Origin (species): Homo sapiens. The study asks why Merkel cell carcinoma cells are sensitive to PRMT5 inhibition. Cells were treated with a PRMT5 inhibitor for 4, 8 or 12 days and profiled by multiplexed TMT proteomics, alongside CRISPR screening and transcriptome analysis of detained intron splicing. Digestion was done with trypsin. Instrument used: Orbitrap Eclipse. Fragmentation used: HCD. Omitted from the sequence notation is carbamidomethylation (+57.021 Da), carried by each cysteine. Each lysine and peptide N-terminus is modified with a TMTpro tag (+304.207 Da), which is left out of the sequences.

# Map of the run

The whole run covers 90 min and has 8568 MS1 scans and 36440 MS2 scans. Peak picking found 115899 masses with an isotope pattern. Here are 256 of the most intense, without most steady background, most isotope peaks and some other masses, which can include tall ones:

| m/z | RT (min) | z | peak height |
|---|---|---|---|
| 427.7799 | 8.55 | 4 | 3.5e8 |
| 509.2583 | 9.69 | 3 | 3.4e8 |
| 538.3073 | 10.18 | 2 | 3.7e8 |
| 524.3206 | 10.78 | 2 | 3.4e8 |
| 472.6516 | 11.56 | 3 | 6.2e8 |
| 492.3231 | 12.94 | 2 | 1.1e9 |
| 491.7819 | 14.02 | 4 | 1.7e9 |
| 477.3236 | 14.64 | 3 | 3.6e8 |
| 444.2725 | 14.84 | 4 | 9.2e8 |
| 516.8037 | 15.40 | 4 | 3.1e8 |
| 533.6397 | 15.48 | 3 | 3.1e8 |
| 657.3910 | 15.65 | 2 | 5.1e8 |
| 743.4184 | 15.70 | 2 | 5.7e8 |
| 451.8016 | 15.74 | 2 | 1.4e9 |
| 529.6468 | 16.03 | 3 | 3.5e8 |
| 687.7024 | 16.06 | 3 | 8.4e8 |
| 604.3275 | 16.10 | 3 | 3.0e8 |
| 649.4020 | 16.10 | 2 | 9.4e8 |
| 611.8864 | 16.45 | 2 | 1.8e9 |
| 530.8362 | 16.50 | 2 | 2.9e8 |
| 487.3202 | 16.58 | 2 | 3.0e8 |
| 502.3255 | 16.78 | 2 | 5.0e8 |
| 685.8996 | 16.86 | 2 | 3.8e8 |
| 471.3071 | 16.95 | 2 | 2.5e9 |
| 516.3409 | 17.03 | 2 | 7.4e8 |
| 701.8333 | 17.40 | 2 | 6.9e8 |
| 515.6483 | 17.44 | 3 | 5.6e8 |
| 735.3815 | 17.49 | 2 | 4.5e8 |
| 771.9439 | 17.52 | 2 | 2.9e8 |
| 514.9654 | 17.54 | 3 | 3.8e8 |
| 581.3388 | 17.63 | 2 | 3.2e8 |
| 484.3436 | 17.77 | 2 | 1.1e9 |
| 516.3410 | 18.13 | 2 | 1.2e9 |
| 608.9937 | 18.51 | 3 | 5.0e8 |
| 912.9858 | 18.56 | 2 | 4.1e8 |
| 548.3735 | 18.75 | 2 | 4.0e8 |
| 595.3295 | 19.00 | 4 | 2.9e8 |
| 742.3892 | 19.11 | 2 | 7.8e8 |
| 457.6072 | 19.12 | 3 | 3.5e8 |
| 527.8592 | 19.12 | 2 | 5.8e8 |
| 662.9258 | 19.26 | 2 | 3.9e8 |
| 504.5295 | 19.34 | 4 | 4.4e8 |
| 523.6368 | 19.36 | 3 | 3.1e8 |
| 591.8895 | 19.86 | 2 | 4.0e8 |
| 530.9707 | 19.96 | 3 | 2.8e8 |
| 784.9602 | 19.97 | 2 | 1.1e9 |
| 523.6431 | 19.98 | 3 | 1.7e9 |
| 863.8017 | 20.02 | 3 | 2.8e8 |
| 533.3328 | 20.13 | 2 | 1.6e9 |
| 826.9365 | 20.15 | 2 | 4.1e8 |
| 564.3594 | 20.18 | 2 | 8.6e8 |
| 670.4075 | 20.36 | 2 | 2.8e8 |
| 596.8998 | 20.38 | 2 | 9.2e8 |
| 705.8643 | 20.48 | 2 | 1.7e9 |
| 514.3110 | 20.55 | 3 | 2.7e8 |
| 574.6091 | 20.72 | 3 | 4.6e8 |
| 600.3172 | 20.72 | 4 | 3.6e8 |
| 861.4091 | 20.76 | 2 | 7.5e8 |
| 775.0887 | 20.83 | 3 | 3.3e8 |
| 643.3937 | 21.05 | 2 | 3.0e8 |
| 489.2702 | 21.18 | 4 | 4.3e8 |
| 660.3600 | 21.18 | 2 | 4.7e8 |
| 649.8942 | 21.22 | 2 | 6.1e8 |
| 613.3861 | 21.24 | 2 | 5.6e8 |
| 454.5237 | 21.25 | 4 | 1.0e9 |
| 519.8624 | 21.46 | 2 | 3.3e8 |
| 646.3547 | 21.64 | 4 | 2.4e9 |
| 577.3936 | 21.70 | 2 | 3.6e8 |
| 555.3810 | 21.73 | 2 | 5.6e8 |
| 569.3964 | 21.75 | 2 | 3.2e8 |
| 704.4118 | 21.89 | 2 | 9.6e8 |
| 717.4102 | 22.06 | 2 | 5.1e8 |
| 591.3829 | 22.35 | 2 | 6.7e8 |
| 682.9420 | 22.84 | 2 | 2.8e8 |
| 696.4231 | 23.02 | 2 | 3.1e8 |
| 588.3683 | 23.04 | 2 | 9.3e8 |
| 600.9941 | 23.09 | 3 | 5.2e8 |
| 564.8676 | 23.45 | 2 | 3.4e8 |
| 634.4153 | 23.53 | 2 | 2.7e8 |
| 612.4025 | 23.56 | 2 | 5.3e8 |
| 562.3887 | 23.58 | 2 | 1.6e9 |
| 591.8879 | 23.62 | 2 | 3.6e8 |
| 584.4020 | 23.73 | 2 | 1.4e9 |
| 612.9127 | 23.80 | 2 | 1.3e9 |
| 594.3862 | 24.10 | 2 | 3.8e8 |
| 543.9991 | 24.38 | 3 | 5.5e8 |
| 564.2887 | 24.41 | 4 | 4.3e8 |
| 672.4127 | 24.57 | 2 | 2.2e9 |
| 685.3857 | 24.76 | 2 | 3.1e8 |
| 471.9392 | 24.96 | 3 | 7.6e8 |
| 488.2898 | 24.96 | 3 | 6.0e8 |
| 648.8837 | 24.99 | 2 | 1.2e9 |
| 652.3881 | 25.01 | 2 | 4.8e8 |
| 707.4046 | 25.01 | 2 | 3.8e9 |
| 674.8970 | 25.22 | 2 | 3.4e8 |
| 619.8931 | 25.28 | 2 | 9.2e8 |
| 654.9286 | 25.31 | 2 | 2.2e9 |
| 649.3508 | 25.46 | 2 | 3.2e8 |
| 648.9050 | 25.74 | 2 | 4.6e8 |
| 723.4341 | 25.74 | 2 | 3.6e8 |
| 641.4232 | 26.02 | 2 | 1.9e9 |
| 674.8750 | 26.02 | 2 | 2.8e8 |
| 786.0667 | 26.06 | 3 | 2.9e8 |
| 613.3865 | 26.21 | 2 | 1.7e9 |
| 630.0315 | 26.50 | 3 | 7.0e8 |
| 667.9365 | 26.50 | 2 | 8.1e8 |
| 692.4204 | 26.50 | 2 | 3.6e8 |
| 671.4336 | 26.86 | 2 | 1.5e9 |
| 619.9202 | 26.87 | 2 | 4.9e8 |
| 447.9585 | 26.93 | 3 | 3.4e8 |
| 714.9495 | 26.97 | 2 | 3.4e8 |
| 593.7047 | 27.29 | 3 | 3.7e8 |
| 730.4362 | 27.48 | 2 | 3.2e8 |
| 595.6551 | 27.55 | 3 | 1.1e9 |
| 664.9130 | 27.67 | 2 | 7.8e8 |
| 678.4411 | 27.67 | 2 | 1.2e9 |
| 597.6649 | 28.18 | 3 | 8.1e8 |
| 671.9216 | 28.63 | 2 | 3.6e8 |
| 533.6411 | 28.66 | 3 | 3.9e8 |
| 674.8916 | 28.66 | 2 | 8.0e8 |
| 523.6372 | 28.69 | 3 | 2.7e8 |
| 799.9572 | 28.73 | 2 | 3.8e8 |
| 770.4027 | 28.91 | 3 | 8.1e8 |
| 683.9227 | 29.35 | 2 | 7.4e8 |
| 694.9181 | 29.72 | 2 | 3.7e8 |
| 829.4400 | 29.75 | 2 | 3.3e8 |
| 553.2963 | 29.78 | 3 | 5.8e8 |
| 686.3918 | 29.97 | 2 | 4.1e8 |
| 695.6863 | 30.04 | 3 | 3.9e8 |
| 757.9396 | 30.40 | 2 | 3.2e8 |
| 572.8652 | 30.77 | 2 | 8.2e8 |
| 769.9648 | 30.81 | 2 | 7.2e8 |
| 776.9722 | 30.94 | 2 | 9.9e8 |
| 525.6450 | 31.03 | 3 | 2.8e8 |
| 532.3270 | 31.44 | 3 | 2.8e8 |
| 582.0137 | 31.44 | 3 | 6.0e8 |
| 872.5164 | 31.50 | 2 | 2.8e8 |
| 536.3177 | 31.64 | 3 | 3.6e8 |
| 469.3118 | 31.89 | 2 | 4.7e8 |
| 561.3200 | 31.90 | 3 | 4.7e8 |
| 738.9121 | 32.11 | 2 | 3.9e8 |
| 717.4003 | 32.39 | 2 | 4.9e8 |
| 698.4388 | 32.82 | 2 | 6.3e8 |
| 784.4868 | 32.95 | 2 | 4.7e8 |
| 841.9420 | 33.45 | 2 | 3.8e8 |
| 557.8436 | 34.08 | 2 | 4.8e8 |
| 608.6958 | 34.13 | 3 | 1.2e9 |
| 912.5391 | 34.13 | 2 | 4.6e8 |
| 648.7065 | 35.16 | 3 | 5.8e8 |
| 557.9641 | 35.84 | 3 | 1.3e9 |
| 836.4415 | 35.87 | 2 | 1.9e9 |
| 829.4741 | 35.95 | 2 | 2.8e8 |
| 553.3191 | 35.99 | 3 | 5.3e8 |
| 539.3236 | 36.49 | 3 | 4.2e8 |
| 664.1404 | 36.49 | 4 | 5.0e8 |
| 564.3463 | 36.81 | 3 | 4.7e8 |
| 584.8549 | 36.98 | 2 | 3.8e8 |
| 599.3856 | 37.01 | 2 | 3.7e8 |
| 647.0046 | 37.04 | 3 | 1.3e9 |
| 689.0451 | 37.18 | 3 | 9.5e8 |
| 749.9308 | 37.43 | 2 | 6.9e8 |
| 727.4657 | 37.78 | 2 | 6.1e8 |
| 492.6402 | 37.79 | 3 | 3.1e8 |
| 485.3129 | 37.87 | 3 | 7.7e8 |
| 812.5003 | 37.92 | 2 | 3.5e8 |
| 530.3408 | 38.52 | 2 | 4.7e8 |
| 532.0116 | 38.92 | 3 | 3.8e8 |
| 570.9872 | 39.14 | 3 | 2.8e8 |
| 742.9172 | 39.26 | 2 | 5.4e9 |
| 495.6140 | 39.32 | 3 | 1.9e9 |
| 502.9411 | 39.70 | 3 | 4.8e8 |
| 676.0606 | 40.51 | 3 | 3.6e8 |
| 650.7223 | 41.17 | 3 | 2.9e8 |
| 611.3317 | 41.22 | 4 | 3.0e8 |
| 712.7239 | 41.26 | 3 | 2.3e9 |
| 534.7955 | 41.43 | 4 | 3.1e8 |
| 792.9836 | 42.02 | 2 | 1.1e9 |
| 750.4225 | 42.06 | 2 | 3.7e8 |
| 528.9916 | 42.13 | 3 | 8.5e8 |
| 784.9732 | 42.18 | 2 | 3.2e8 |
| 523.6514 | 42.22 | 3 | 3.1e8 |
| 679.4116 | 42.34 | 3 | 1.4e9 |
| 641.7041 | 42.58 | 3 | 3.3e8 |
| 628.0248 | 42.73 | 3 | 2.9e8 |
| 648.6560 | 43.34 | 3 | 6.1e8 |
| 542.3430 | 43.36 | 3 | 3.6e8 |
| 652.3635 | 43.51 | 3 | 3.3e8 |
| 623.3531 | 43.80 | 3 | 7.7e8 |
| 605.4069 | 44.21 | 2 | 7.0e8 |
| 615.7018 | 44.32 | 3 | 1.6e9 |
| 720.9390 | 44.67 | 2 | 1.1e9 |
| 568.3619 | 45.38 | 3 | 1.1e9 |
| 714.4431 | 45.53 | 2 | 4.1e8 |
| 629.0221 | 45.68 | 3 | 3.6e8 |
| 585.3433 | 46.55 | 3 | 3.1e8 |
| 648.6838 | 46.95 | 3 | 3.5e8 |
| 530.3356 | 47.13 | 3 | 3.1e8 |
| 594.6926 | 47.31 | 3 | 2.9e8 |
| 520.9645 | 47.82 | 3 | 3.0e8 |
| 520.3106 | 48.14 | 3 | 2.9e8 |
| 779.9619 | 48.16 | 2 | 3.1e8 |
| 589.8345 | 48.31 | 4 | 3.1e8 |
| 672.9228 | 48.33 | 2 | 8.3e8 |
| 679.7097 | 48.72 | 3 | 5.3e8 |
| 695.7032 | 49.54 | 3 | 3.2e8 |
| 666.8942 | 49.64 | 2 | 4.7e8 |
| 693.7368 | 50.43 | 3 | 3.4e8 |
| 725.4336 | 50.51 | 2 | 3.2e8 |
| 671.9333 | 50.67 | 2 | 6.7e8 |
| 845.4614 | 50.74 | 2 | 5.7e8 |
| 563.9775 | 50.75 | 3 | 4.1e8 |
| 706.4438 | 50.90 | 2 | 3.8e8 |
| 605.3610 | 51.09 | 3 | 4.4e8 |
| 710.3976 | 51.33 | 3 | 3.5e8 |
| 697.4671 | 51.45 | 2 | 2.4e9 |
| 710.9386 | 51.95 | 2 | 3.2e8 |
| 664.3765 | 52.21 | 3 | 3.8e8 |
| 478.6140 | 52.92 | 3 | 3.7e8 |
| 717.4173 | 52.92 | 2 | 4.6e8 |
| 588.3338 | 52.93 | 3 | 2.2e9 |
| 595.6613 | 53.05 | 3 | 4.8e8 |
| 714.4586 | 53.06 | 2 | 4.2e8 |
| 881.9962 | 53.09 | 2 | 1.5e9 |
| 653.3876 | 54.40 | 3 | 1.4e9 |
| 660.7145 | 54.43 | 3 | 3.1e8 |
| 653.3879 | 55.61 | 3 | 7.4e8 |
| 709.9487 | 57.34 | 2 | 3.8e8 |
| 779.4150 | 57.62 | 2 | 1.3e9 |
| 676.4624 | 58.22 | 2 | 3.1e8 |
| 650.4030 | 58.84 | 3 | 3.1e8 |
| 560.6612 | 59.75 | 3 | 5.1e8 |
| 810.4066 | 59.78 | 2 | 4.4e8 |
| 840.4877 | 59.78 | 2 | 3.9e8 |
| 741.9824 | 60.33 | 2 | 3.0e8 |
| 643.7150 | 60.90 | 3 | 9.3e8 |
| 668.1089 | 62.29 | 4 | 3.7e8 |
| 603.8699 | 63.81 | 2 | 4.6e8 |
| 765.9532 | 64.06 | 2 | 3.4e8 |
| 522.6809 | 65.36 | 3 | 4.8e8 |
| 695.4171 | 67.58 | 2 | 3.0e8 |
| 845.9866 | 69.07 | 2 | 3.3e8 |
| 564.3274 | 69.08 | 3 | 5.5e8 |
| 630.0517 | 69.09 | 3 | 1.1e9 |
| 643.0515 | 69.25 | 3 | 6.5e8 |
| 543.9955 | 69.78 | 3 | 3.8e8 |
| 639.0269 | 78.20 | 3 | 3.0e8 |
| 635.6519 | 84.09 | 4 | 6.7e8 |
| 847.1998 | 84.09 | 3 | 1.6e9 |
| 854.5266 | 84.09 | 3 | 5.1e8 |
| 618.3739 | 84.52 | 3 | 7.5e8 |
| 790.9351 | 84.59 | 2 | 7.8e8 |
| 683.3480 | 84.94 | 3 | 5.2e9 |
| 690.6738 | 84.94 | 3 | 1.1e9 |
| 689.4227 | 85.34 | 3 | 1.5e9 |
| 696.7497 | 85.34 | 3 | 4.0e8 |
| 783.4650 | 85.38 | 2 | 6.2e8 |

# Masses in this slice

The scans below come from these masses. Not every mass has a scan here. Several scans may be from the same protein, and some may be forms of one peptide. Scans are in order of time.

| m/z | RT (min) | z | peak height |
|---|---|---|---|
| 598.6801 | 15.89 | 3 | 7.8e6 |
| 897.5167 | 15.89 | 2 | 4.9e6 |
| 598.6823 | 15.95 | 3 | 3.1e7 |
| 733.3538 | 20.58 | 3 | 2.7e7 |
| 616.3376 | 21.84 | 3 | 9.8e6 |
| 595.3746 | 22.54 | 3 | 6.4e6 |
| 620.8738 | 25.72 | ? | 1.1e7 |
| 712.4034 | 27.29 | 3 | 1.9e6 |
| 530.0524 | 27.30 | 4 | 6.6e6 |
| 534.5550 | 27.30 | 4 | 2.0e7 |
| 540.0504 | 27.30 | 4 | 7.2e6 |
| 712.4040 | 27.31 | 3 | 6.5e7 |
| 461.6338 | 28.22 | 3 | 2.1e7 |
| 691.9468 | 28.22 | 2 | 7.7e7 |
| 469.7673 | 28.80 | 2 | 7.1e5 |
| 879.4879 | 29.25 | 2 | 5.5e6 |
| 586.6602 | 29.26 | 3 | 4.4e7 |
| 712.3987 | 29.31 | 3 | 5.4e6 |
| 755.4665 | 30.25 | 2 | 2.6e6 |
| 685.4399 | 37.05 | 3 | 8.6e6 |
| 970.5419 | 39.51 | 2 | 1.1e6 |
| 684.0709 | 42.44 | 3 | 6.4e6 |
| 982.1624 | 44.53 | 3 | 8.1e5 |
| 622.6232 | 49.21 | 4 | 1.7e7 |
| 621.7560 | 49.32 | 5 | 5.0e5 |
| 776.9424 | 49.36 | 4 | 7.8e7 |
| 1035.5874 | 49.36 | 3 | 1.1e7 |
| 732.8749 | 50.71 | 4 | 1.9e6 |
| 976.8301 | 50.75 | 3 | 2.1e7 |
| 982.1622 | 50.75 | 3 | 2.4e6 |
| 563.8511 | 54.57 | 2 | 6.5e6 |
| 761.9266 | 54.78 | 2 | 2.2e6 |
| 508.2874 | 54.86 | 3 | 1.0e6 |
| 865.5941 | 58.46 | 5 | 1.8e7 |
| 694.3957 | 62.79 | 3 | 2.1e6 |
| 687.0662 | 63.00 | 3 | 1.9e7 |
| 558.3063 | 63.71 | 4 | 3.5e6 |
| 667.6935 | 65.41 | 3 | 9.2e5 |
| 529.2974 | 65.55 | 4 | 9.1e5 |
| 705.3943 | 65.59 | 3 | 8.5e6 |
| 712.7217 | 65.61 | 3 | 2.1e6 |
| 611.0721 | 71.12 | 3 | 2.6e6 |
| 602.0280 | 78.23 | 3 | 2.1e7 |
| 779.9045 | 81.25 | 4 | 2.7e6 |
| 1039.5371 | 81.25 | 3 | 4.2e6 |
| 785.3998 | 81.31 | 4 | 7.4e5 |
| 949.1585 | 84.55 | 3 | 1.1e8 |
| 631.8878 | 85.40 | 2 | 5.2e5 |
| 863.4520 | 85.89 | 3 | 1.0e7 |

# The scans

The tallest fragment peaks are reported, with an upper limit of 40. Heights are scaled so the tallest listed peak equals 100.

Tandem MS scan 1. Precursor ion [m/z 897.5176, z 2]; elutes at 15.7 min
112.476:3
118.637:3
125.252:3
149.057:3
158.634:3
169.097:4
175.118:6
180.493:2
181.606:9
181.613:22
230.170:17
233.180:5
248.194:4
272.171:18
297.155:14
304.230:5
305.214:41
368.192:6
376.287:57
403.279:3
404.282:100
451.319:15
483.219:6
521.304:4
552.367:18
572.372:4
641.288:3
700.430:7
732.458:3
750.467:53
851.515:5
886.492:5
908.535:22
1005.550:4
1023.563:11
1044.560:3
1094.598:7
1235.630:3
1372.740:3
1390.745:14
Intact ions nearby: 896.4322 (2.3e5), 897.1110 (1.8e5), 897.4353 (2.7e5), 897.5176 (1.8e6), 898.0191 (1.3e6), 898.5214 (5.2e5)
Proposed sequence: VPAQAN(+0.98)GTPTTK
Assignment confidence: secure
Fragment ions:
404.28: b1
376.29: a1
750.47: y4
305.21: tag ion
908.54: y6
552.37: y2
451.32: y1
1390.75: y11
297.16: PAQ internal
1023.56: y7
700.43: b4
1094.60: y8
368.19: PAQA internal
483.22: PAQAN(+0.98) internal
851.52: y5
886.49: b6
169.10: PA internal
1005.55: y7-H2O
572.37: b3
732.46: y4-H2O
1372.74: y11-H2O
1044.56: b8

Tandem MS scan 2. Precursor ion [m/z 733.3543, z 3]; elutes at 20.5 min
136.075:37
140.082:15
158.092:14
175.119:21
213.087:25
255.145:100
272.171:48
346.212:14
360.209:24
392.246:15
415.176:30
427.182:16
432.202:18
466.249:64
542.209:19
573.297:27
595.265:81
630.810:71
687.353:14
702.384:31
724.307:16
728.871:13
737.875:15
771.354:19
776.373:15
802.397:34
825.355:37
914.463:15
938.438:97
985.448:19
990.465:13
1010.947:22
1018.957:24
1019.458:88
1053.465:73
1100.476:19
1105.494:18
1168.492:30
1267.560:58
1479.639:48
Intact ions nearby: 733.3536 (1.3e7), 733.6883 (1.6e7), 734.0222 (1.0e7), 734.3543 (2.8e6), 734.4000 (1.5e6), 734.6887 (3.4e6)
Proposed sequence: SGNRPDVDDITEYCPR
Assignment confidence: secure
Fragment ions:
255.15: y2-NH3
938.44: y7
595.27: y4
1053.47: y8
630.81: b9^2+
466.25: b6^2+
1267.56: y10
1479.64: y12
272.17: y2
136.08: immonium Y
825.36: y6
802.40: b12^2+
702.38: b4-NH3
1168.49: y9
415.18: y3-NH3
573.30: b8^2+
213.09: PD internal
360.21: b4^2+
175.12: y1
542.21: PDVDD internal
432.20: y3
724.31: y5
427.18: PDVD internal
914.46: b6-NH3
392.25: b1
737.88: b11^2+
158.09: y1-NH3
687.35: b10^2+
728.87: b11-H2O^2+

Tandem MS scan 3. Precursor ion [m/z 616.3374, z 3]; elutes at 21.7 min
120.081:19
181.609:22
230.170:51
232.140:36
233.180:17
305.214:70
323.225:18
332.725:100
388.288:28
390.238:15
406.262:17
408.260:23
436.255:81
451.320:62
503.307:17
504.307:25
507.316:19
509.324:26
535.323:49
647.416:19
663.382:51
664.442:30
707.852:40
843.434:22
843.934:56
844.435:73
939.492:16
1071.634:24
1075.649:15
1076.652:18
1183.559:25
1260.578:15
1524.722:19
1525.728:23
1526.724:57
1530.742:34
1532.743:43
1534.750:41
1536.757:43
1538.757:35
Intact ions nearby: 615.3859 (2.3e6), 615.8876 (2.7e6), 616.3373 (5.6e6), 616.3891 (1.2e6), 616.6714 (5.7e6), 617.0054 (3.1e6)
Proposed sequence: MVQFEEN(+0.98)GRK
Assignment confidence: secure
Fragment ions:
332.73: y3^2+
436.26: b1
305.21: tag ion
451.32: y1
663.38: b3
535.32: b2
664.44: y3
1183.56: b7
408.26: a1
120.08: immonium F
647.42: y3-NH3
939.49: b5
390.24: y4^2+

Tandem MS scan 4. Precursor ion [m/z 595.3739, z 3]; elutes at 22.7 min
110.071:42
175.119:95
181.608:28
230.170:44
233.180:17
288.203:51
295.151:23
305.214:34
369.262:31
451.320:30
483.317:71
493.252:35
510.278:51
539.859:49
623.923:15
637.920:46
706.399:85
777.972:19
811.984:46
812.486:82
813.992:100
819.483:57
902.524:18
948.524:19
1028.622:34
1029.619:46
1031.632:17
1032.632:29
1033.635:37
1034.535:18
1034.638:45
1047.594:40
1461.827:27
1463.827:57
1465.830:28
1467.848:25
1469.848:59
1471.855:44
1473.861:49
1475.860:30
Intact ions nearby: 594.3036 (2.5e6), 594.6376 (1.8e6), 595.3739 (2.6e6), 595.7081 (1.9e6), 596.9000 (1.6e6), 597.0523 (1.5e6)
Proposed sequence: KVELPVPTHR
Assignment confidence: secure
Fragment ions:
175.12: y1
706.40: y6
483.32: b3^2+
819.48: y7
510.28: y4
539.86: b4^2+
637.92: b6^2+
110.07: immonium H
1047.59: y9
493.25: y4-NH3
305.21: tag ion
369.26: b1^2+
295.15: y2-NH3
948.52: y8

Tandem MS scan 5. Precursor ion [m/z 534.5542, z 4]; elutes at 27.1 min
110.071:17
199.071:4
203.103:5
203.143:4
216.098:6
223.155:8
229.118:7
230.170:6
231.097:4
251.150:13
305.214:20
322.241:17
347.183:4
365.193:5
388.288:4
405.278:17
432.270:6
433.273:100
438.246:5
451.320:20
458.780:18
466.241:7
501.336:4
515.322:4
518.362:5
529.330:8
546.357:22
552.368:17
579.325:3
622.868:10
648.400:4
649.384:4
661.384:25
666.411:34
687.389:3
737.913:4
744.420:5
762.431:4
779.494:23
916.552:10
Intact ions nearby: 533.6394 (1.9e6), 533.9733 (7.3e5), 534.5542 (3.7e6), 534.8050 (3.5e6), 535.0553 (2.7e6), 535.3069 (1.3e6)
Proposed sequence: QLDTETNLHLNTK
Assignment confidence: secure
Fragment ions:
433.27: b1
666.41: y3
661.38: b3
779.49: y4
546.36: b2
305.21: tag ion
451.32: y1
458.78: y5^2+
405.28: a1
552.37: y2
110.07: immonium H
251.15: LH internal
622.87: y8^2+
916.55: y5
529.33: b2-NH3
223.16: LH-CO internal
466.24: TNLH internal
229.12: LD internal
216.10: TN internal
744.42: b4-H2O
365.19: NLH internal
203.10: TE-CO internal
518.36: a2
231.10: TE internal
648.40: y3-H2O
515.32: y6^2+
762.43: b4
649.38: y3-NH3
737.91: y10^2+
687.39: y9^2+

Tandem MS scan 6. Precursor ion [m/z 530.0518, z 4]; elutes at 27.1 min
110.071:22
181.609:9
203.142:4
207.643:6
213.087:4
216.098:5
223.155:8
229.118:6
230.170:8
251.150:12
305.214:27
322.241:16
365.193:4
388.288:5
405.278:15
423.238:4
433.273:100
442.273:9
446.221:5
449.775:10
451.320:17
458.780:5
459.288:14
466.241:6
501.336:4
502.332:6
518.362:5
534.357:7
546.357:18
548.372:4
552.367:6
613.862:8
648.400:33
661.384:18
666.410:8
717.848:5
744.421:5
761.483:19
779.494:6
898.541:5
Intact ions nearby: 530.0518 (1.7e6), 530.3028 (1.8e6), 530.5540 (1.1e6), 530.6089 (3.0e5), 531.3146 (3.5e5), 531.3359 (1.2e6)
Proposed sequence: no peptide assigned

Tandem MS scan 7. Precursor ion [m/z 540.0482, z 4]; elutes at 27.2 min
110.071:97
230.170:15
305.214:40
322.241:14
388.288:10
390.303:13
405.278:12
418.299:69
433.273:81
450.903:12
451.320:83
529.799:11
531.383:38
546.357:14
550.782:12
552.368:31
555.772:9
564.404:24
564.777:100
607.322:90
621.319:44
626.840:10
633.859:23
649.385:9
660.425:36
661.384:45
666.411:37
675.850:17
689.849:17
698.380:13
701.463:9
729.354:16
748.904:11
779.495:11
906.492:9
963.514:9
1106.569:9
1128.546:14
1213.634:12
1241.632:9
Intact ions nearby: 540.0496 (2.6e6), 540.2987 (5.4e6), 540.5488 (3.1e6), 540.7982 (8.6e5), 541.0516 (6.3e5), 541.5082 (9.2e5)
Compared with scan 5, the neutral mass is about 21.98 Da heavier. The peaks in common include scan 5's b1, b2, b3, y1, y2, y3 and y4. Moved by the same mass, divided by the ion's charge: that scan's y9^2+ to 698.38, y10^2+ to 748.90.
Proposed sequence: QLDTETNLHLNTK and a sodium ion in place of a proton (+21.982 Da), position not fixed by the fragments
Assignment confidence: probable
Fragment ions:
110.07: immonium H
451.32: y1
433.27: b1
661.38: b3
305.21: tag ion
666.41: y3
552.37: y2
689.85: b9^2+
1128.55: b7
546.36: b2
698.38: y9^2+
405.28: a1
1213.63: a8
748.90: y10^2+
779.50: y4
649.39: y3-NH3
1241.63: b8

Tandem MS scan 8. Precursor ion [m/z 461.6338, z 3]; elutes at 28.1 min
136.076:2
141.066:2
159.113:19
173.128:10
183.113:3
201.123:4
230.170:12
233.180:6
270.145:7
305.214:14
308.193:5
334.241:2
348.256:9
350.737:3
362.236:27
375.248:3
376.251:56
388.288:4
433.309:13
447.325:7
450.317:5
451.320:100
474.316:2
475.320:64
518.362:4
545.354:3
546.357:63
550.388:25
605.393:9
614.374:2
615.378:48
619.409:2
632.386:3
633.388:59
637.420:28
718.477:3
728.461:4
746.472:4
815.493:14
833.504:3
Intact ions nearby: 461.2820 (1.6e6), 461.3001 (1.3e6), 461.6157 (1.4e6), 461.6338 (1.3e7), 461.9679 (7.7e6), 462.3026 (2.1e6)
Proposed sequence: AVASLSVK
Assignment confidence: secure
Fragment ions:
451.32: y1
475.32: b2
546.36: b3
633.39: b4
376.25: b1
615.38: b4-H2O
637.42: y3
550.39: y2
305.21: tag ion
815.49: b6-H2O
433.31: y1-H2O
173.13: SL-CO internal
348.26: a1
605.39: a4
447.33: a2
518.36: a3
746.47: b5
201.12: SL internal
728.46: b5-H2O
183.11: SL-H2O internal
833.50: b6
718.48: a5
619.41: y3-H2O

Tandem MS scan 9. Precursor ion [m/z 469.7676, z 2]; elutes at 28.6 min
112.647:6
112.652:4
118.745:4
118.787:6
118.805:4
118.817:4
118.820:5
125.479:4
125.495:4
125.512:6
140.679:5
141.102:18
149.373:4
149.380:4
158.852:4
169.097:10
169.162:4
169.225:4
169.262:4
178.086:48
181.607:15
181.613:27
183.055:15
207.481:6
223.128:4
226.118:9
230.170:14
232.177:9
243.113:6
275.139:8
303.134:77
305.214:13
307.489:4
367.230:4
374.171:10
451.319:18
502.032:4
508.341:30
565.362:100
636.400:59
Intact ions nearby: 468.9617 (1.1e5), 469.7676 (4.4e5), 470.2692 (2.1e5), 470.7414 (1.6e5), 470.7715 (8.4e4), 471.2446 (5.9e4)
Proposed sequence: unidentified

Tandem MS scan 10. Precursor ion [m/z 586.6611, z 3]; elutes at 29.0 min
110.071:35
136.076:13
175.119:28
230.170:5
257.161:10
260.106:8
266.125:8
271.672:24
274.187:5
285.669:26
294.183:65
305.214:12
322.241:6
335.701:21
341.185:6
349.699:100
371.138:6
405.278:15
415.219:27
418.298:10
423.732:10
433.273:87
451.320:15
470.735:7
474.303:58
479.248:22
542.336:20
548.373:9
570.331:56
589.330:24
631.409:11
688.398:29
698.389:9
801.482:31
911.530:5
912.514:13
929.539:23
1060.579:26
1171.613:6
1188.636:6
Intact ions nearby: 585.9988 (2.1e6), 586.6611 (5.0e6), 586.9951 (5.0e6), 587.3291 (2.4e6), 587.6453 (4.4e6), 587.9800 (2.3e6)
Proposed sequence: QHQMQLVDSIVR
Assignment confidence: secure
Fragment ions:
349.70: b3^2+
433.27: b1
474.30: y4
570.33: b2
110.07: immonium H
801.48: y7
688.40: y6
175.12: y1
415.22: b4^2+
1060.58: y9
285.67: b2^2+
589.33: y5
929.54: y8
479.25: b5^2+
335.70: y6-H2O^2+
542.34: a2
405.28: a1
912.51: y8-NH3
305.21: tag ion
257.16: y2-NH3
698.39: b3
260.11: QM internal
266.13: HQ internal
470.74: b5-NH3^2+
1171.61: y10-NH3
341.19: b3-NH3^2+
1188.64: y10
274.19: y2
911.53: y8-H2O

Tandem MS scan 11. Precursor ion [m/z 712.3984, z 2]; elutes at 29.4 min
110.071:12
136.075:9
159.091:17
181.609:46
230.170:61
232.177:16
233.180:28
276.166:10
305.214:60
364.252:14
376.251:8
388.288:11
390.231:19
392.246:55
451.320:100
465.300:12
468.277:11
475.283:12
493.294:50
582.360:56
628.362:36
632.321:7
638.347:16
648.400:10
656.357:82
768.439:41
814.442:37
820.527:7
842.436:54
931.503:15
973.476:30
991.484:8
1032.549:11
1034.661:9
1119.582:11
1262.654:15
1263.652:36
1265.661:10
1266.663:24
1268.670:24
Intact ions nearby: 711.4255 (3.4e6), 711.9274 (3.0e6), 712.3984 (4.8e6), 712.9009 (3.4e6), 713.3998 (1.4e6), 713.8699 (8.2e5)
Proposed sequence: unassigned

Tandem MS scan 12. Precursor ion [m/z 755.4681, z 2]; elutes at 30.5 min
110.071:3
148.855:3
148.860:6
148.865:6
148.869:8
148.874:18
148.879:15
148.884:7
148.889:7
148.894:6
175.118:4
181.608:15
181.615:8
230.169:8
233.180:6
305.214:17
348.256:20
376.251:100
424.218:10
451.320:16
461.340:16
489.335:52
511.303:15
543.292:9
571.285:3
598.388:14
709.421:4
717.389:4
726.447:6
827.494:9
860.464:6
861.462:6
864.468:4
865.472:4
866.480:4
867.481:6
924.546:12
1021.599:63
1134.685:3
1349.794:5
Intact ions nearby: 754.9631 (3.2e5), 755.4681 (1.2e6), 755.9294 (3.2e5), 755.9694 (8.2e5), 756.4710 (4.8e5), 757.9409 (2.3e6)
Proposed sequence: AIPPTQFK
Assignment confidence: secure
Fragment ions:
376.25: b1
1021.60: y6
489.34: b2
348.26: a1
305.21: tag ion
461.34: a2
451.32: y1
511.30: y6^2+
598.39: y2
924.55: y5
424.22: PPTQ internal
827.49: y4
726.45: y3
709.42: y3-NH3
1134.69: y7
571.29: PPTQF internal

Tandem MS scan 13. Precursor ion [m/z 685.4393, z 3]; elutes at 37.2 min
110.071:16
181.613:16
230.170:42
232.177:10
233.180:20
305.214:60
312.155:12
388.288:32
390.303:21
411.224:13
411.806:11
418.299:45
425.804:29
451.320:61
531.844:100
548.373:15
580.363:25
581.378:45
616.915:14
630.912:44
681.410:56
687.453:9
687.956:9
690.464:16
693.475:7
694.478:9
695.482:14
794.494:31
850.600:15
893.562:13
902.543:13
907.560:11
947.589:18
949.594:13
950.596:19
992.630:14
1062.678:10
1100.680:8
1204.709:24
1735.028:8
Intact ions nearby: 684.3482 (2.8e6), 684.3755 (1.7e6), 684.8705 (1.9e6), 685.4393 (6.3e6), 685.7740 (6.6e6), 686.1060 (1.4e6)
Proposed sequence: LKPDVVITEK
Assignment confidence: secure
Fragment ions:
531.84: b4^2+
451.32: y1
305.21: tag ion
681.41: y3
581.38: b5^2+
418.30: b1
630.91: b6^2+
794.49: y4
425.80: b2^2+
580.36: y2
1204.71: y8
390.30: a1
850.60: b2
992.63: y6
893.56: y5
411.22: PDVV internal
312.16: PDV internal
1062.68: b4
687.96: b7^2+ isotope
687.45: b7^2+

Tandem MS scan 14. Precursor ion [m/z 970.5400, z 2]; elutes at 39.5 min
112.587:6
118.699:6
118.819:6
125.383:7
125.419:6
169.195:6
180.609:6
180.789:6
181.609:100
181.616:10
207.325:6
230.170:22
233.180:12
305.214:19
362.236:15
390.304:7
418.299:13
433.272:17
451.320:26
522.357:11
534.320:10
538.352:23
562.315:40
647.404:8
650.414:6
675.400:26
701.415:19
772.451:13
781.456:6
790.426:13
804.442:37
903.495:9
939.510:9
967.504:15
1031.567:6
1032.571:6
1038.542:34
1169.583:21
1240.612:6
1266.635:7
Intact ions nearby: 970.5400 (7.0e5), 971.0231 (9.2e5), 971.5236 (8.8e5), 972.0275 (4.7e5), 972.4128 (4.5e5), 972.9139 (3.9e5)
Proposed sequence: LEQDLQQMQAK
Assignment confidence: secure
Fragment ions:
451.32: y1
675.40: b3
305.21: tag ion
418.30: b1
790.43: b4
522.36: y2
647.40: a3
390.30: a1
1032.57: b6 isotope
781.46: y4
1031.57: b6
650.41: y3

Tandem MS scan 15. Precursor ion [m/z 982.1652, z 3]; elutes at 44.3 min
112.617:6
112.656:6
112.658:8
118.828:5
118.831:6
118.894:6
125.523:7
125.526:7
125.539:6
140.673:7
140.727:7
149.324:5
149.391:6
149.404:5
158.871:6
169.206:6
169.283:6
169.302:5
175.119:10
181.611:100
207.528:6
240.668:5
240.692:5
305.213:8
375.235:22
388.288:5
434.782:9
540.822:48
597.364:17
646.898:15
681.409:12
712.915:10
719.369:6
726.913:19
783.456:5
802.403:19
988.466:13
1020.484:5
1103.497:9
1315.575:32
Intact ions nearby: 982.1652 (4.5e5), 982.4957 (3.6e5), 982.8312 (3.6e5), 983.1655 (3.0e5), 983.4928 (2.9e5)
Proposed sequence: MKPDIVCIPDDADM(+15.99)GTADSLR
Assignment confidence: probable
Fragment ions:
540.82: b4^2+
1315.58: y13-CH4SO
375.24: y3
802.40: y8-CH4SO
726.91: b7^2+
597.36: b5^2+
646.90: b6^2+
988.47: y10-CH4SO
175.12: y1
1103.50: y11-CH4SO
434.78: b2^2+
305.21: tag ion
719.37: y7
783.46: b8^2+

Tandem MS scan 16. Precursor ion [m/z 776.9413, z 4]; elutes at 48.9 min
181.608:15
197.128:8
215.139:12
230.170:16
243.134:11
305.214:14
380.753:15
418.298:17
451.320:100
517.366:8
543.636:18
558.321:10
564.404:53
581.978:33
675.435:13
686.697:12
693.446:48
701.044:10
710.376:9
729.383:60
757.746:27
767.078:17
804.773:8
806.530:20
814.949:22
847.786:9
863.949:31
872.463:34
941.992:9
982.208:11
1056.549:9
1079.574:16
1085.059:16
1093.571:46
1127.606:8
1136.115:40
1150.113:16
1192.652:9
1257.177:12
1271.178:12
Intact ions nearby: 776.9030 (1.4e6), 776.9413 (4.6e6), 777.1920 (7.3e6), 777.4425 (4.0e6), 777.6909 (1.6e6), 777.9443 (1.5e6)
Proposed sequence: IVSRPEELREDDVGTGAGLLEIK
Assignment confidence: secure
Fragment ions:
451.32: y1
729.38: b18^3+
564.40: y2
693.45: y3
1093.57: b18^2+
872.46: b12^2+
581.98: b12^3+
863.95: b12-NH3^2+
814.95: b11^2+
806.53: y4
543.64: b11^3+
418.30: b1
767.08: b19^3+
1150.11: b19^2+
1085.06: b18-NH3^2+
380.75: b4^2+
305.21: tag ion
675.44: y3-H2O
215.14: EL-CO internal
686.70: b16^3+
1271.18: b21^2+
243.13: EL internal
558.32: b7^2+
1056.55: b17-NH3^2+
847.79: b21^3+
941.99: b14-NH3^2+
710.38: b17^3+
804.77: b20^3+
517.37: b2

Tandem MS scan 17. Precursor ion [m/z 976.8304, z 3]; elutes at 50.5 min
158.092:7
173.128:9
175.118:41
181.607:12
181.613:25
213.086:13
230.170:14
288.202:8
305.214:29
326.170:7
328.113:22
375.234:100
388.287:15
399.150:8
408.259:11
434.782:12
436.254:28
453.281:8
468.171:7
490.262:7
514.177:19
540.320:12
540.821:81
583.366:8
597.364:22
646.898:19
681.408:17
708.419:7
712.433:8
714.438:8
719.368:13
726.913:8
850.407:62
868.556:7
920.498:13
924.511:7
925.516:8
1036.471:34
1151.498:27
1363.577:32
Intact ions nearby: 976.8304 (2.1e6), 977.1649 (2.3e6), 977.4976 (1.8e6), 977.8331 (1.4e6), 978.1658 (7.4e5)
Against scan 15, this peptide measures about 16.00 Da lighter. Shared peaks include scan 15's b2^2+, b4^2+, b5^2+, b6^2+, b7^2+, y1, y3 and y7.
Proposed sequence: MKPDIVCIPDDADMGTADSLR
Assignment confidence: secure
Fragment ions:
375.23: y3
540.82: b4^2+
850.41: y8
175.12: y1
1036.47: y10
1363.58: y13
305.21: tag ion
436.25: b1
1151.50: y11
328.11: PDD internal
597.36: b5^2+
514.18: PDDAD internal
646.90: b6^2+
719.37: y7
213.09: PD internal
434.78: b2^2+
408.26: a1
726.91: b7^2+
399.15: PDDA internal
288.20: y2
158.09: y1-NH3
326.17: PDI internal
868.56: b2
490.26: y4

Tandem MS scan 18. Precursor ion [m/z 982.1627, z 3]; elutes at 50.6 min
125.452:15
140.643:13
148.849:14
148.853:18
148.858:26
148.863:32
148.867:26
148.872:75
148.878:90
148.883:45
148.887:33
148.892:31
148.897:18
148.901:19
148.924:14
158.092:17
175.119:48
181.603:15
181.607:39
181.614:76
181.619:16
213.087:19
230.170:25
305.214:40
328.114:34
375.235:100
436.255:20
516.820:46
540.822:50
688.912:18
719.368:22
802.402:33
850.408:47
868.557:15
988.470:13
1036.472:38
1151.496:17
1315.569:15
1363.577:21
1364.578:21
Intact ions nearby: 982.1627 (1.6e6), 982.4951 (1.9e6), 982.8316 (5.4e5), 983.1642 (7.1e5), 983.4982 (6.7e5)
Same precursor as scan 15, but 6 min later. A modification may sit on another residue here, which would move the fragments between the two sites. The peaks in common include scan 15's y1, y3 and y7.
Proposed sequence: M(+15.99)KPDIVCIPDDADMGTADSLR
Assignment confidence: favoured
Other contenders: MKPDIVCIP(+15.99)DDADMGTADSLR - outside chance
Localization is not certain.
Fragment ions under the best match:
375.24: y3
175.12: y1
850.41: y8
305.21: tag ion
1036.47: y10
328.11: PDD internal
719.37: y7
1364.58: y13 isotope
1363.58: y13
1151.50: y11
158.09: y1-NH3

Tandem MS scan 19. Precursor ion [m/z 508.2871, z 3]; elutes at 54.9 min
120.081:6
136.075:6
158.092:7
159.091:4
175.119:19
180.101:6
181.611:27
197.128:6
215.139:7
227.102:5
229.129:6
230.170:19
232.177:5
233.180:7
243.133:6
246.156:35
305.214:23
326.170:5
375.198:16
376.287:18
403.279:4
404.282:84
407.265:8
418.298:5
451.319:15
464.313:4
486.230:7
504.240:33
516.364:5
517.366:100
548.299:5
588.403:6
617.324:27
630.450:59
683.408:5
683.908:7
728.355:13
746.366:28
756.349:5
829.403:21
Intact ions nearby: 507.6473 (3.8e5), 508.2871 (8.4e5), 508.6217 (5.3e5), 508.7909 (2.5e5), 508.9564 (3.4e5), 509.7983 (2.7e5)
Proposed sequence: VLLM(+15.99)ELEEAR
Assignment confidence: secure
Fragment ions:
517.37: b2
404.28: b1
630.45: b3
246.16: y2
504.24: y4
746.37: y6
617.32: y5
305.21: tag ion
829.40: y7-CH4SO
175.12: y1
376.29: a1
375.20: y3
728.36: y6-H2O
158.09: y1-NH3
215.14: EL-CO internal
486.23: y4-H2O
229.13: y2-NH3
243.13: EL internal

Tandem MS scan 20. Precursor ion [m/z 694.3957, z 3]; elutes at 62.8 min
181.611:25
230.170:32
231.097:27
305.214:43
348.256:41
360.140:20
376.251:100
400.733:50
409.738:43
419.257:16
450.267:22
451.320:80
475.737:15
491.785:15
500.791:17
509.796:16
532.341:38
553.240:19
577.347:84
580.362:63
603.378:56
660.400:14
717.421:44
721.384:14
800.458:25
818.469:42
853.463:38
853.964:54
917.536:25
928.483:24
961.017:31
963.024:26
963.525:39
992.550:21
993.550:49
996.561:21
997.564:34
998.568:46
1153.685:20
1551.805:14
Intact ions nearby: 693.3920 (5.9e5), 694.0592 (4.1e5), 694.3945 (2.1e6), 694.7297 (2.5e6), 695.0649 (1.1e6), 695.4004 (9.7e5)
Proposed sequence: not identified

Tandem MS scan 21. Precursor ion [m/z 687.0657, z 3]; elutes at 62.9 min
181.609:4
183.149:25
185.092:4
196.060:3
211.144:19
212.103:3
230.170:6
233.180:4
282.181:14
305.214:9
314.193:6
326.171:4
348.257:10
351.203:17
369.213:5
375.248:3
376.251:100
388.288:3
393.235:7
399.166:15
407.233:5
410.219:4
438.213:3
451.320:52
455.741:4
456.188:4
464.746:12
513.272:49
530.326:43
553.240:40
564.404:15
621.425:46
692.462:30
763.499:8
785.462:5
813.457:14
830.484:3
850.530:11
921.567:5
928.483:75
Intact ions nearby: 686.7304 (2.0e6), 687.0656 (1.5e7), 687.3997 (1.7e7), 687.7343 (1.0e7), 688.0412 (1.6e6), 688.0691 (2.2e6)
Proposed sequence: APGPWDPLASAAGLK
Assignment confidence: secure
Fragment ions:
376.25: b1
928.48: b6
451.32: y1
621.43: y3
530.33: b3
553.24: PGPWD internal
692.46: y4
183.15: PL-CO internal
211.14: PL internal
399.17: PWD internal
564.40: y2
813.46: b5
282.18: PLA internal
850.53: y6
348.26: a1
305.21: tag ion
763.50: y5
921.57: y7
785.46: a5
369.21: PLAS internal
326.17: DPL internal
456.19: GPWD internal
438.21: PGPW internal

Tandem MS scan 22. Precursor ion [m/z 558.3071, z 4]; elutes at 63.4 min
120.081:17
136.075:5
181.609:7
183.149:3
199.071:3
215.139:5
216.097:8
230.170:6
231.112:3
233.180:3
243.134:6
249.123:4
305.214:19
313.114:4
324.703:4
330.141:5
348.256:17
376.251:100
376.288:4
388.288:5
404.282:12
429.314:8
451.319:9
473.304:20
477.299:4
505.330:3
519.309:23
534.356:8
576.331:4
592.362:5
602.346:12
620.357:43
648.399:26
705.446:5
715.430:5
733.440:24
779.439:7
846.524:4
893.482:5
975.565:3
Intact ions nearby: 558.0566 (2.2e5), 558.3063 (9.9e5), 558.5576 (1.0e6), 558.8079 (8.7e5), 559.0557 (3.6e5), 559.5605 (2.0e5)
Proposed sequence: VDTILEFSQNMNT(-18.01)K
Assignment confidence: probable
Fragment ions:
620.36: b3
648.40: y3
733.44: b4
519.31: b2
305.21: tag ion
120.08: immonium F
404.28: b1
602.35: b3-H2O
451.32: y1
216.10: SQ internal
534.36: y2
779.44: y4
243.13: LE internal
893.48: y5
705.45: a4
215.14: TI internal
592.36: a3
330.14: SQN internal
715.43: b4-H2O
846.52: b5
376.29: a1
324.70: y3^2+
975.57: b6

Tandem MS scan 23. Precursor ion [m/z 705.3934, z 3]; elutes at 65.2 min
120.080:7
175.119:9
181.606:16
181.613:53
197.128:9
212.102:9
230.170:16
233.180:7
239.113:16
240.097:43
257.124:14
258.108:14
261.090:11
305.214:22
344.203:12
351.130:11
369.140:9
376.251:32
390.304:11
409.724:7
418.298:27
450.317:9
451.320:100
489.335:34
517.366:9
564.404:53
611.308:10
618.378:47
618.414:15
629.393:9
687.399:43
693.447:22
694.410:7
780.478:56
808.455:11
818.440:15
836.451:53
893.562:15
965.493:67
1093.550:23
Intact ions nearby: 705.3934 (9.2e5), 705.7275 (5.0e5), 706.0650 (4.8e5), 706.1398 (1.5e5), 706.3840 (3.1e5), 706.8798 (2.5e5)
Proposed sequence: AIESMEQQLSELK
Assignment confidence: secure
Fragment ions:
451.32: y1
965.49: b6
780.48: y4
564.40: y2
836.45: b5
618.38: b3
687.40: b4-H2O
240.10: EQ-H2O internal
489.34: b2
376.25: b1
1093.55: b7
305.21: tag ion
693.45: y3
818.44: b5-H2O
893.56: y5
257.12: QQ internal
258.11: EQ internal
261.09: ME internal
808.46: a5

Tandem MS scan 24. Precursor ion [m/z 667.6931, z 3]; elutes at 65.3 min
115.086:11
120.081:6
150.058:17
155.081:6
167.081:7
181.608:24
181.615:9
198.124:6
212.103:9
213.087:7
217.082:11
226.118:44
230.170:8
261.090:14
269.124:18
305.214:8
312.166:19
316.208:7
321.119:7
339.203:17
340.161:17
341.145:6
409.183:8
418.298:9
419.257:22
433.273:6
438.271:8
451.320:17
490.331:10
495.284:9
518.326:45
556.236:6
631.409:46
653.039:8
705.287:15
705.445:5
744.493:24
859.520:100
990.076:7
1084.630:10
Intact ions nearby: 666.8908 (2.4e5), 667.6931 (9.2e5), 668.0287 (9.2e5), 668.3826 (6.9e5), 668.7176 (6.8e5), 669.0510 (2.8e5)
Proposed sequence: NVLLDPQLVPGGGASEM
Assignment confidence: secure
Fragment ions:
859.52: b5
631.41: b3
518.33: b2
226.12: PQ internal
744.49: b4
419.26: b1
269.12: PGGG internal
340.16: PGGGA internal
339.20: PQL internal
150.06: y1
705.29: y8
261.09: y2-H2O
217.08: SE internal
490.33: a2
1084.63: b7
212.10: PGG internal
305.21: tag ion
438.27: PQLV internal
213.09: DP internal
341.15: DPQ internal
198.12: PQ-CO internal
155.08: PG internal

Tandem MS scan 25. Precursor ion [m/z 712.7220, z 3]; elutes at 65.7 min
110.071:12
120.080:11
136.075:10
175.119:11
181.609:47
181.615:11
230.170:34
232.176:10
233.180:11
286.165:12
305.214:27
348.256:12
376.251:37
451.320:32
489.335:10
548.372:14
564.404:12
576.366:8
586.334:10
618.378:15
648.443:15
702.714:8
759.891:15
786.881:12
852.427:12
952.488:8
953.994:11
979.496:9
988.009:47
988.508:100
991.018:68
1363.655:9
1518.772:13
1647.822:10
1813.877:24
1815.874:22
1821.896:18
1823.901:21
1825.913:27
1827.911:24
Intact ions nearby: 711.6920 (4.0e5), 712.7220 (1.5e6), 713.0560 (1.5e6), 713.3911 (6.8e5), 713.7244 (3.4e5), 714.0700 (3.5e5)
Against scan 23, this peptide measures about 21.99 Da heavier. Recurring here: that scan's b1, b2, b3, y1 and y2.
Proposed sequence: AIESMEQQLSELK with a sodium ion in place of a proton (+21.982 Da) (unlocalised)
Assignment confidence: probable
Fragment ions:
376.25: b1
451.32: y1
305.21: tag ion
618.38: b3
759.89: y10^2+
1518.77: y10
564.40: y2
348.26: a1
489.34: b2
586.33: y7^2+
1647.82: y11

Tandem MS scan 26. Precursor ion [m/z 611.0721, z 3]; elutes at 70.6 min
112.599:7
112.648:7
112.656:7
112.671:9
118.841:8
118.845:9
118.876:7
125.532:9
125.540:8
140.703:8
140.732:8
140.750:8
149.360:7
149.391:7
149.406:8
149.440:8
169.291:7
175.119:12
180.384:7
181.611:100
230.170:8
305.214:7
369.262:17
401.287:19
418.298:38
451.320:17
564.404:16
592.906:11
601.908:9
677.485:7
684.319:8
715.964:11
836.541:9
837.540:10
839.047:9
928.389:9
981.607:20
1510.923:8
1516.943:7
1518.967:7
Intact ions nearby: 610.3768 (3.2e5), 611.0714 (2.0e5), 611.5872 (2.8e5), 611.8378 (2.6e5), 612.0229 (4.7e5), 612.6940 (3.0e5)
Proposed sequence: KLPAIALDLLR
Assignment confidence: secure
Fragment ions:
981.61: y9
401.29: y3
369.26: b1^2+
175.12: y1
592.91: b6-H2O^2+
715.96: b8^2+
601.91: b6^2+
305.21: tag ion

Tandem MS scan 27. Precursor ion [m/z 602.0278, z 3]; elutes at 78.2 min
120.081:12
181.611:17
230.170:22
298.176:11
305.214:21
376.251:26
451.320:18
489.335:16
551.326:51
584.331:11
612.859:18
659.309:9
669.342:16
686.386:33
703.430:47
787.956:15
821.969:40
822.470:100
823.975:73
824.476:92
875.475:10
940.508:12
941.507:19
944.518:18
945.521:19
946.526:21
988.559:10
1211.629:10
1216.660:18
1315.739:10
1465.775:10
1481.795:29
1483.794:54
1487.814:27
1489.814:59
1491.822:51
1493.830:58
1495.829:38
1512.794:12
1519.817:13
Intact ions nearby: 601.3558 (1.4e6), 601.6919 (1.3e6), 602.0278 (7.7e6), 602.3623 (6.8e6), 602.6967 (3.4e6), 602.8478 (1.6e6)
Proposed sequence: ALVDILSEVSK and a sodium ion in place of a proton (+21.982 Da), position not fixed by the fragments
Assignment confidence: probable
Fragment ions:
551.33: y7^2+
703.43: b4
376.25: b1
305.21: tag ion
1216.66: y8
451.32: y1
489.34: b2
1315.74: y9
875.48: y5
988.56: y6

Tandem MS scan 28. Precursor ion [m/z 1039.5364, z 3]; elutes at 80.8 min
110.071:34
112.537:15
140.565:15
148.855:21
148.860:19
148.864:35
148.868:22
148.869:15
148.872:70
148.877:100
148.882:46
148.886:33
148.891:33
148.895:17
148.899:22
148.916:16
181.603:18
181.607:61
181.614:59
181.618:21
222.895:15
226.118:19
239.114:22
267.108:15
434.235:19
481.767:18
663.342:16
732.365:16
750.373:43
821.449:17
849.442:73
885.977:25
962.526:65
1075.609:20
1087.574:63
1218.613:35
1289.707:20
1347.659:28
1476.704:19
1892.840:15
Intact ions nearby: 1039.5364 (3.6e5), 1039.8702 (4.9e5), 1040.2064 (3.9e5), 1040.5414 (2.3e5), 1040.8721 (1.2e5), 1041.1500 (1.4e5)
Proposed sequence: WGDSVLLVDLTHEEMPQSIVEATSR
Assignment confidence: probable
Fragment ions:
849.44: b5
962.53: b6
1087.57: y10
750.37: b4
1218.61: y11
110.07: immonium H
1347.66: y12
1289.71: b9
1075.61: b7
434.24: y4
1476.70: y13
821.45: a5
732.37: b4-H2O
663.34: b3

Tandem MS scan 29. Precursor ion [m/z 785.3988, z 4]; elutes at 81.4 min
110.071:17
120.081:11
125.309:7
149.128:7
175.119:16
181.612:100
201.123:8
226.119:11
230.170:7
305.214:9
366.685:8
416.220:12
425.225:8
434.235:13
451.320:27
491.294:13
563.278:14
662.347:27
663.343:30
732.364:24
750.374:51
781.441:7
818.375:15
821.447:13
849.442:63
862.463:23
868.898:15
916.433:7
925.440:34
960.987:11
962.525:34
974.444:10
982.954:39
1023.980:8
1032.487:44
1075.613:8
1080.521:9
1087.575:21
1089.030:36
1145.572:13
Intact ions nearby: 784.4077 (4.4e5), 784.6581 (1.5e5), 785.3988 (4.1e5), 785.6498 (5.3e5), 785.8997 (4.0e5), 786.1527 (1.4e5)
Against scan 28, this peptide measures about 21.98 Da heavier. Recurring here: scan 28's b3, b4, b5, b6, b7, y4 and y10.
Proposed sequence: WGDSVLLVDLTHEEMPQSIVEATSR and a sodium ion in place of a proton (+21.982 Da), position not fixed by the fragments
Assignment confidence: probable
Fragment ions:
849.44: b5
750.37: b4
1032.49: y18^2+
982.95: y17^2+
1089.03: y19^2+
962.53: b6
925.44: y16^2+
663.34: b3
662.35: y6
732.36: b4-H2O
862.46: y8
1087.58: y10
110.07: immonium H
175.12: y1
818.38: y14^2+
868.90: y15^2+
563.28: y5
1145.57: y20^2+
434.24: y4
491.29: b1
821.45: a5
960.99: b14^2+
226.12: PQ internal
974.44: y17-NH3^2+
1080.52: y19-NH3^2+
305.21: tag ion
1075.61: b7
1023.98: y18-NH3^2+
201.12: SI internal
916.43: y16-H2O^2+

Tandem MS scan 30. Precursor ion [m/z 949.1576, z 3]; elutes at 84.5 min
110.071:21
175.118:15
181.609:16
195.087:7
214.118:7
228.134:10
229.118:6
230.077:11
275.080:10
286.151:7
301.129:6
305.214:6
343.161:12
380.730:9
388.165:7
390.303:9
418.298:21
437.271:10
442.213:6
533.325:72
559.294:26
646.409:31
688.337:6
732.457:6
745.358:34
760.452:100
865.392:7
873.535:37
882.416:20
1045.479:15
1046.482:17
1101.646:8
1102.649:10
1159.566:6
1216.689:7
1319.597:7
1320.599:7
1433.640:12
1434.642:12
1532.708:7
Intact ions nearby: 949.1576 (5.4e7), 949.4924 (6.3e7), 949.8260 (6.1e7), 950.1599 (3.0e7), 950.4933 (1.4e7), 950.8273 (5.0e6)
Proposed sequence: LDINLLDNVVNCLYHGEGAQQR
Assignment confidence: secure
Fragment ions:
760.45: b4
533.33: b2
873.54: b5
745.36: y7
646.41: b3
559.29: y5
418.30: b1
110.07: immonium H
882.42: y8
1046.48: y9 isotope
175.12: y1
1045.48: y9
343.16: DIN internal
230.08: DN internal
1102.65: b7 isotope
228.13: IN internal
275.08: NC internal
390.30: a1
1101.65: b7
195.09: HG internal
214.12: NV internal
388.17: NCL internal
865.39: y8-NH3
286.15: y2-NH3
305.21: tag ion
732.46: a4
229.12: DI internal
301.13: YH internal
688.34: y6

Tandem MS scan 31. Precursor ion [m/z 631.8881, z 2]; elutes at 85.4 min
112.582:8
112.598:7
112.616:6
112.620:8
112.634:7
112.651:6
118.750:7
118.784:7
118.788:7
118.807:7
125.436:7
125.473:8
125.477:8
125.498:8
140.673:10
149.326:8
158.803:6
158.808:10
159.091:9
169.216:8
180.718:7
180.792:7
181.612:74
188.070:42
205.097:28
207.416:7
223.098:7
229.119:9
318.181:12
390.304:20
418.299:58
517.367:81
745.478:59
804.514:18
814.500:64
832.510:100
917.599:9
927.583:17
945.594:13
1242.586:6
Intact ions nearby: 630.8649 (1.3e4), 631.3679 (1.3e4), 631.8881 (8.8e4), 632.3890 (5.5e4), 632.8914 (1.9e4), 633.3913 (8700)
Proposed sequence: LVLDSIIW
Assignment confidence: secure
Fragment ions:
832.51: b5
517.37: b2
814.50: b5-H2O
745.48: b4
418.30: b1
205.10: y1
390.30: a1
804.51: a5
927.58: b6-H2O
945.59: b6
318.18: y2
917.60: a6
229.12: LD internal
159.09: immonium W

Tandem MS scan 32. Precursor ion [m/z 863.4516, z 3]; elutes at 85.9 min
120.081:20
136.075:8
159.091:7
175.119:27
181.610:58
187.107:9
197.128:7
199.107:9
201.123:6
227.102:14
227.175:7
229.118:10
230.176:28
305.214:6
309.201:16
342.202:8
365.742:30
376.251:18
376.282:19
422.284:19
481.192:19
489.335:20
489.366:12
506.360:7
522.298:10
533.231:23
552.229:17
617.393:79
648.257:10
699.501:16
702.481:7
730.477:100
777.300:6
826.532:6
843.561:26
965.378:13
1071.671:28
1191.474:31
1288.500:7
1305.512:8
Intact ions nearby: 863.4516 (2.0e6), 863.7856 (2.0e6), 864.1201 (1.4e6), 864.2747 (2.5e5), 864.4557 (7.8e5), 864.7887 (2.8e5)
Proposed sequence: ALQLILDVLNPETSEDENDR
Assignment confidence: secure
Fragment ions:
730.48: b4
617.39: b3
1191.47: y10
1071.67: b7
175.12: y1
843.56: b5
533.23: y4
489.34: b2
376.25: b1
227.10: PE internal
965.38: y8
648.26: y5
229.12: LD internal
199.11: PE-CO internal
342.20: ILD internal
1305.51: y11
1288.50: y11-NH3
227.18: LI internal
702.48: a4
777.30: y6
826.53: b5-NH3
201.12: LD-CO internal
305.21: tag ion

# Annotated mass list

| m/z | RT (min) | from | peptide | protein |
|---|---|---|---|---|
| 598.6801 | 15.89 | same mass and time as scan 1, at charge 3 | VPAQAN(+0.98)GTPTTK | MYBBP1A |
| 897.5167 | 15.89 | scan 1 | VPAQAN(+0.98)GTPTTK | MYBBP1A |
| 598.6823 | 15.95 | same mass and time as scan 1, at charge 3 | VPAQAN(+0.98)GTPTTK | MYBBP1A |
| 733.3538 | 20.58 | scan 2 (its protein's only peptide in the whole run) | SGNRPDVDDITEYCPR | RIPK1 (rests on one peptide) |
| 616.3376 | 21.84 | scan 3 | MVQFEEN(+0.98)GRK | CCT3 |
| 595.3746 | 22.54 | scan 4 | KVELPVPTHR | MRPL4 |
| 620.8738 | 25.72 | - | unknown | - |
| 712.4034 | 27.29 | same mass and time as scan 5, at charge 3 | QLDTETNLHLNTK | TPR |
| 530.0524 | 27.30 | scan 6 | unknown | - |
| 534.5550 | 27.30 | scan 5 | QLDTETNLHLNTK | TPR |
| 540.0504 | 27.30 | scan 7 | QLDTETNLHLNTK plus a sodium ion in place of a proton (+21.982 Da), site not determined | TPR |
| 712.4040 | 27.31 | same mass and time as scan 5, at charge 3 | QLDTETNLHLNTK | TPR |
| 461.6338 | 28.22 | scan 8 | AVASLSVK | TPR |
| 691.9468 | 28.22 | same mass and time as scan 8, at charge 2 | AVASLSVK | TPR |
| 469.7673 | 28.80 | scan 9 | unknown | - |
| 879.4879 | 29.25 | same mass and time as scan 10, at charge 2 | QHQMQLVDSIVR | TPR |
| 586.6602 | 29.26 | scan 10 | QHQMQLVDSIVR | TPR |
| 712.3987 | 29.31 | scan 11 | unknown | - |
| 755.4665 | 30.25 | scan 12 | AIPPTQFK | XPO1 |
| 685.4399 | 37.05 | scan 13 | LKPDVVITEK | CCT3 |
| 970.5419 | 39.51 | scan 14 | LEQDLQQMQAK | TPR |
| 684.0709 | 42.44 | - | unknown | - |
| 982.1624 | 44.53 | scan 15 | MKPDIVCIPDDADM(+15.99)GTADSLR | EIF2B3 |
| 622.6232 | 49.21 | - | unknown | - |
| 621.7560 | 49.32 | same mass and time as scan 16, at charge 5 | IVSRPEELREDDVGTGAGLLEIK | CCT3 |
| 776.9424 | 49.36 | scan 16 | IVSRPEELREDDVGTGAGLLEIK | CCT3 |
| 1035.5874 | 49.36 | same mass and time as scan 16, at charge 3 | IVSRPEELREDDVGTGAGLLEIK | CCT3 |
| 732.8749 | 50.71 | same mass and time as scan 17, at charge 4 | MKPDIVCIPDDADMGTADSLR | EIF2B3 |
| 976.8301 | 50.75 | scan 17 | MKPDIVCIPDDADMGTADSLR | EIF2B3 |
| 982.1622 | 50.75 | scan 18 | M(+15.99)KPDIVCIPDDADMGTADSLR (site uncertain) | EIF2B3 |
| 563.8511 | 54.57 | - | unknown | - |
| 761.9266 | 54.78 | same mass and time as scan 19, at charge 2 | VLLM(+15.99)ELEEAR | TPR |
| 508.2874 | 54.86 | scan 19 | VLLM(+15.99)ELEEAR | TPR |
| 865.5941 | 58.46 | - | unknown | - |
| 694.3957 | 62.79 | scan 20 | unknown | - |
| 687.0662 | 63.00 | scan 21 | APGPWDPLASAAGLK | DNAJB6 |
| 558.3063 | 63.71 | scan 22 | VDTILEFSQNMNT(-18.01)K | XPO1 |
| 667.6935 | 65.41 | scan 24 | NVLLDPQLVPGGGASEM | CCT3 |
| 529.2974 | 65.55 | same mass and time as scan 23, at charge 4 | AIESMEQQLSELK | TPR |
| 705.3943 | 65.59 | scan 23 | AIESMEQQLSELK | TPR |
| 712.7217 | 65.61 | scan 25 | AIESMEQQLSELK with a sodium ion in place of a proton (+21.982 Da); the site is not settled | TPR |
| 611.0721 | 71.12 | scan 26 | KLPAIALDLLR | MYBBP1A |
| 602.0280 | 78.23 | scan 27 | ALVDILSEVSK with a sodium ion in place of a proton (+21.982 Da); the site is not settled | MYBBP1A |
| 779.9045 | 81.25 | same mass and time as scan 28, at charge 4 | WGDSVLLVDLTHEEMPQSIVEATSR | MRPL4 |
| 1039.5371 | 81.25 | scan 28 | WGDSVLLVDLTHEEMPQSIVEATSR | MRPL4 |
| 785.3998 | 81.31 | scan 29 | WGDSVLLVDLTHEEMPQSIVEATSR and a sodium ion in place of a proton (+21.982 Da), position not fixed by the fragments | MRPL4 |
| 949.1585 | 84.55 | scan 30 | LDINLLDNVVNCLYHGEGAQQR | XPO1 |
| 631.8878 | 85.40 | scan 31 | LVLDSIIW | XPO1 |
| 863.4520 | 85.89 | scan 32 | ALQLILDVLNPETSEDENDR | MYBBP1A |

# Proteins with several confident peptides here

- Scans 1, 26, 27 and 32: 4 peptides of Myb-binding protein 1A (MYBBP1A, Q9BQG0). These scans cover residues 180-190, 263-273, 685-704 and 1220-1231 of its 1328 residues.
- Scans 3, 13, 16 and 24: 4 peptides of T-complex protein 1 subunit gamma (CCT3, P49368). These scans cover residues 182-191, 285-294, 331-353 and 400-416 of its 545 residues.
- Scans 4, 28 and 29: 2 peptides of Large ribosomal subunit protein uL4m (MRPL4, Q9BYD3). These scans cover residues 50-59 and 212-236 of its 311 residues.
- Scans 5, 7, 8, 10, 14, 19, 23 and 25: 6 peptides of Nucleoprotein TPR (TPR, P12270). These scans cover residues 450-457, 502-511, 598-609, 879-891, 1025-1037 and 1286-1296 of its 2363 residues.
- Scans 12, 22, 30 and 31: 4 peptides of Exportin-1 (XPO1, O14980). These scans cover residues 23-44, 63-76 and 865-880 of its 1071 residues.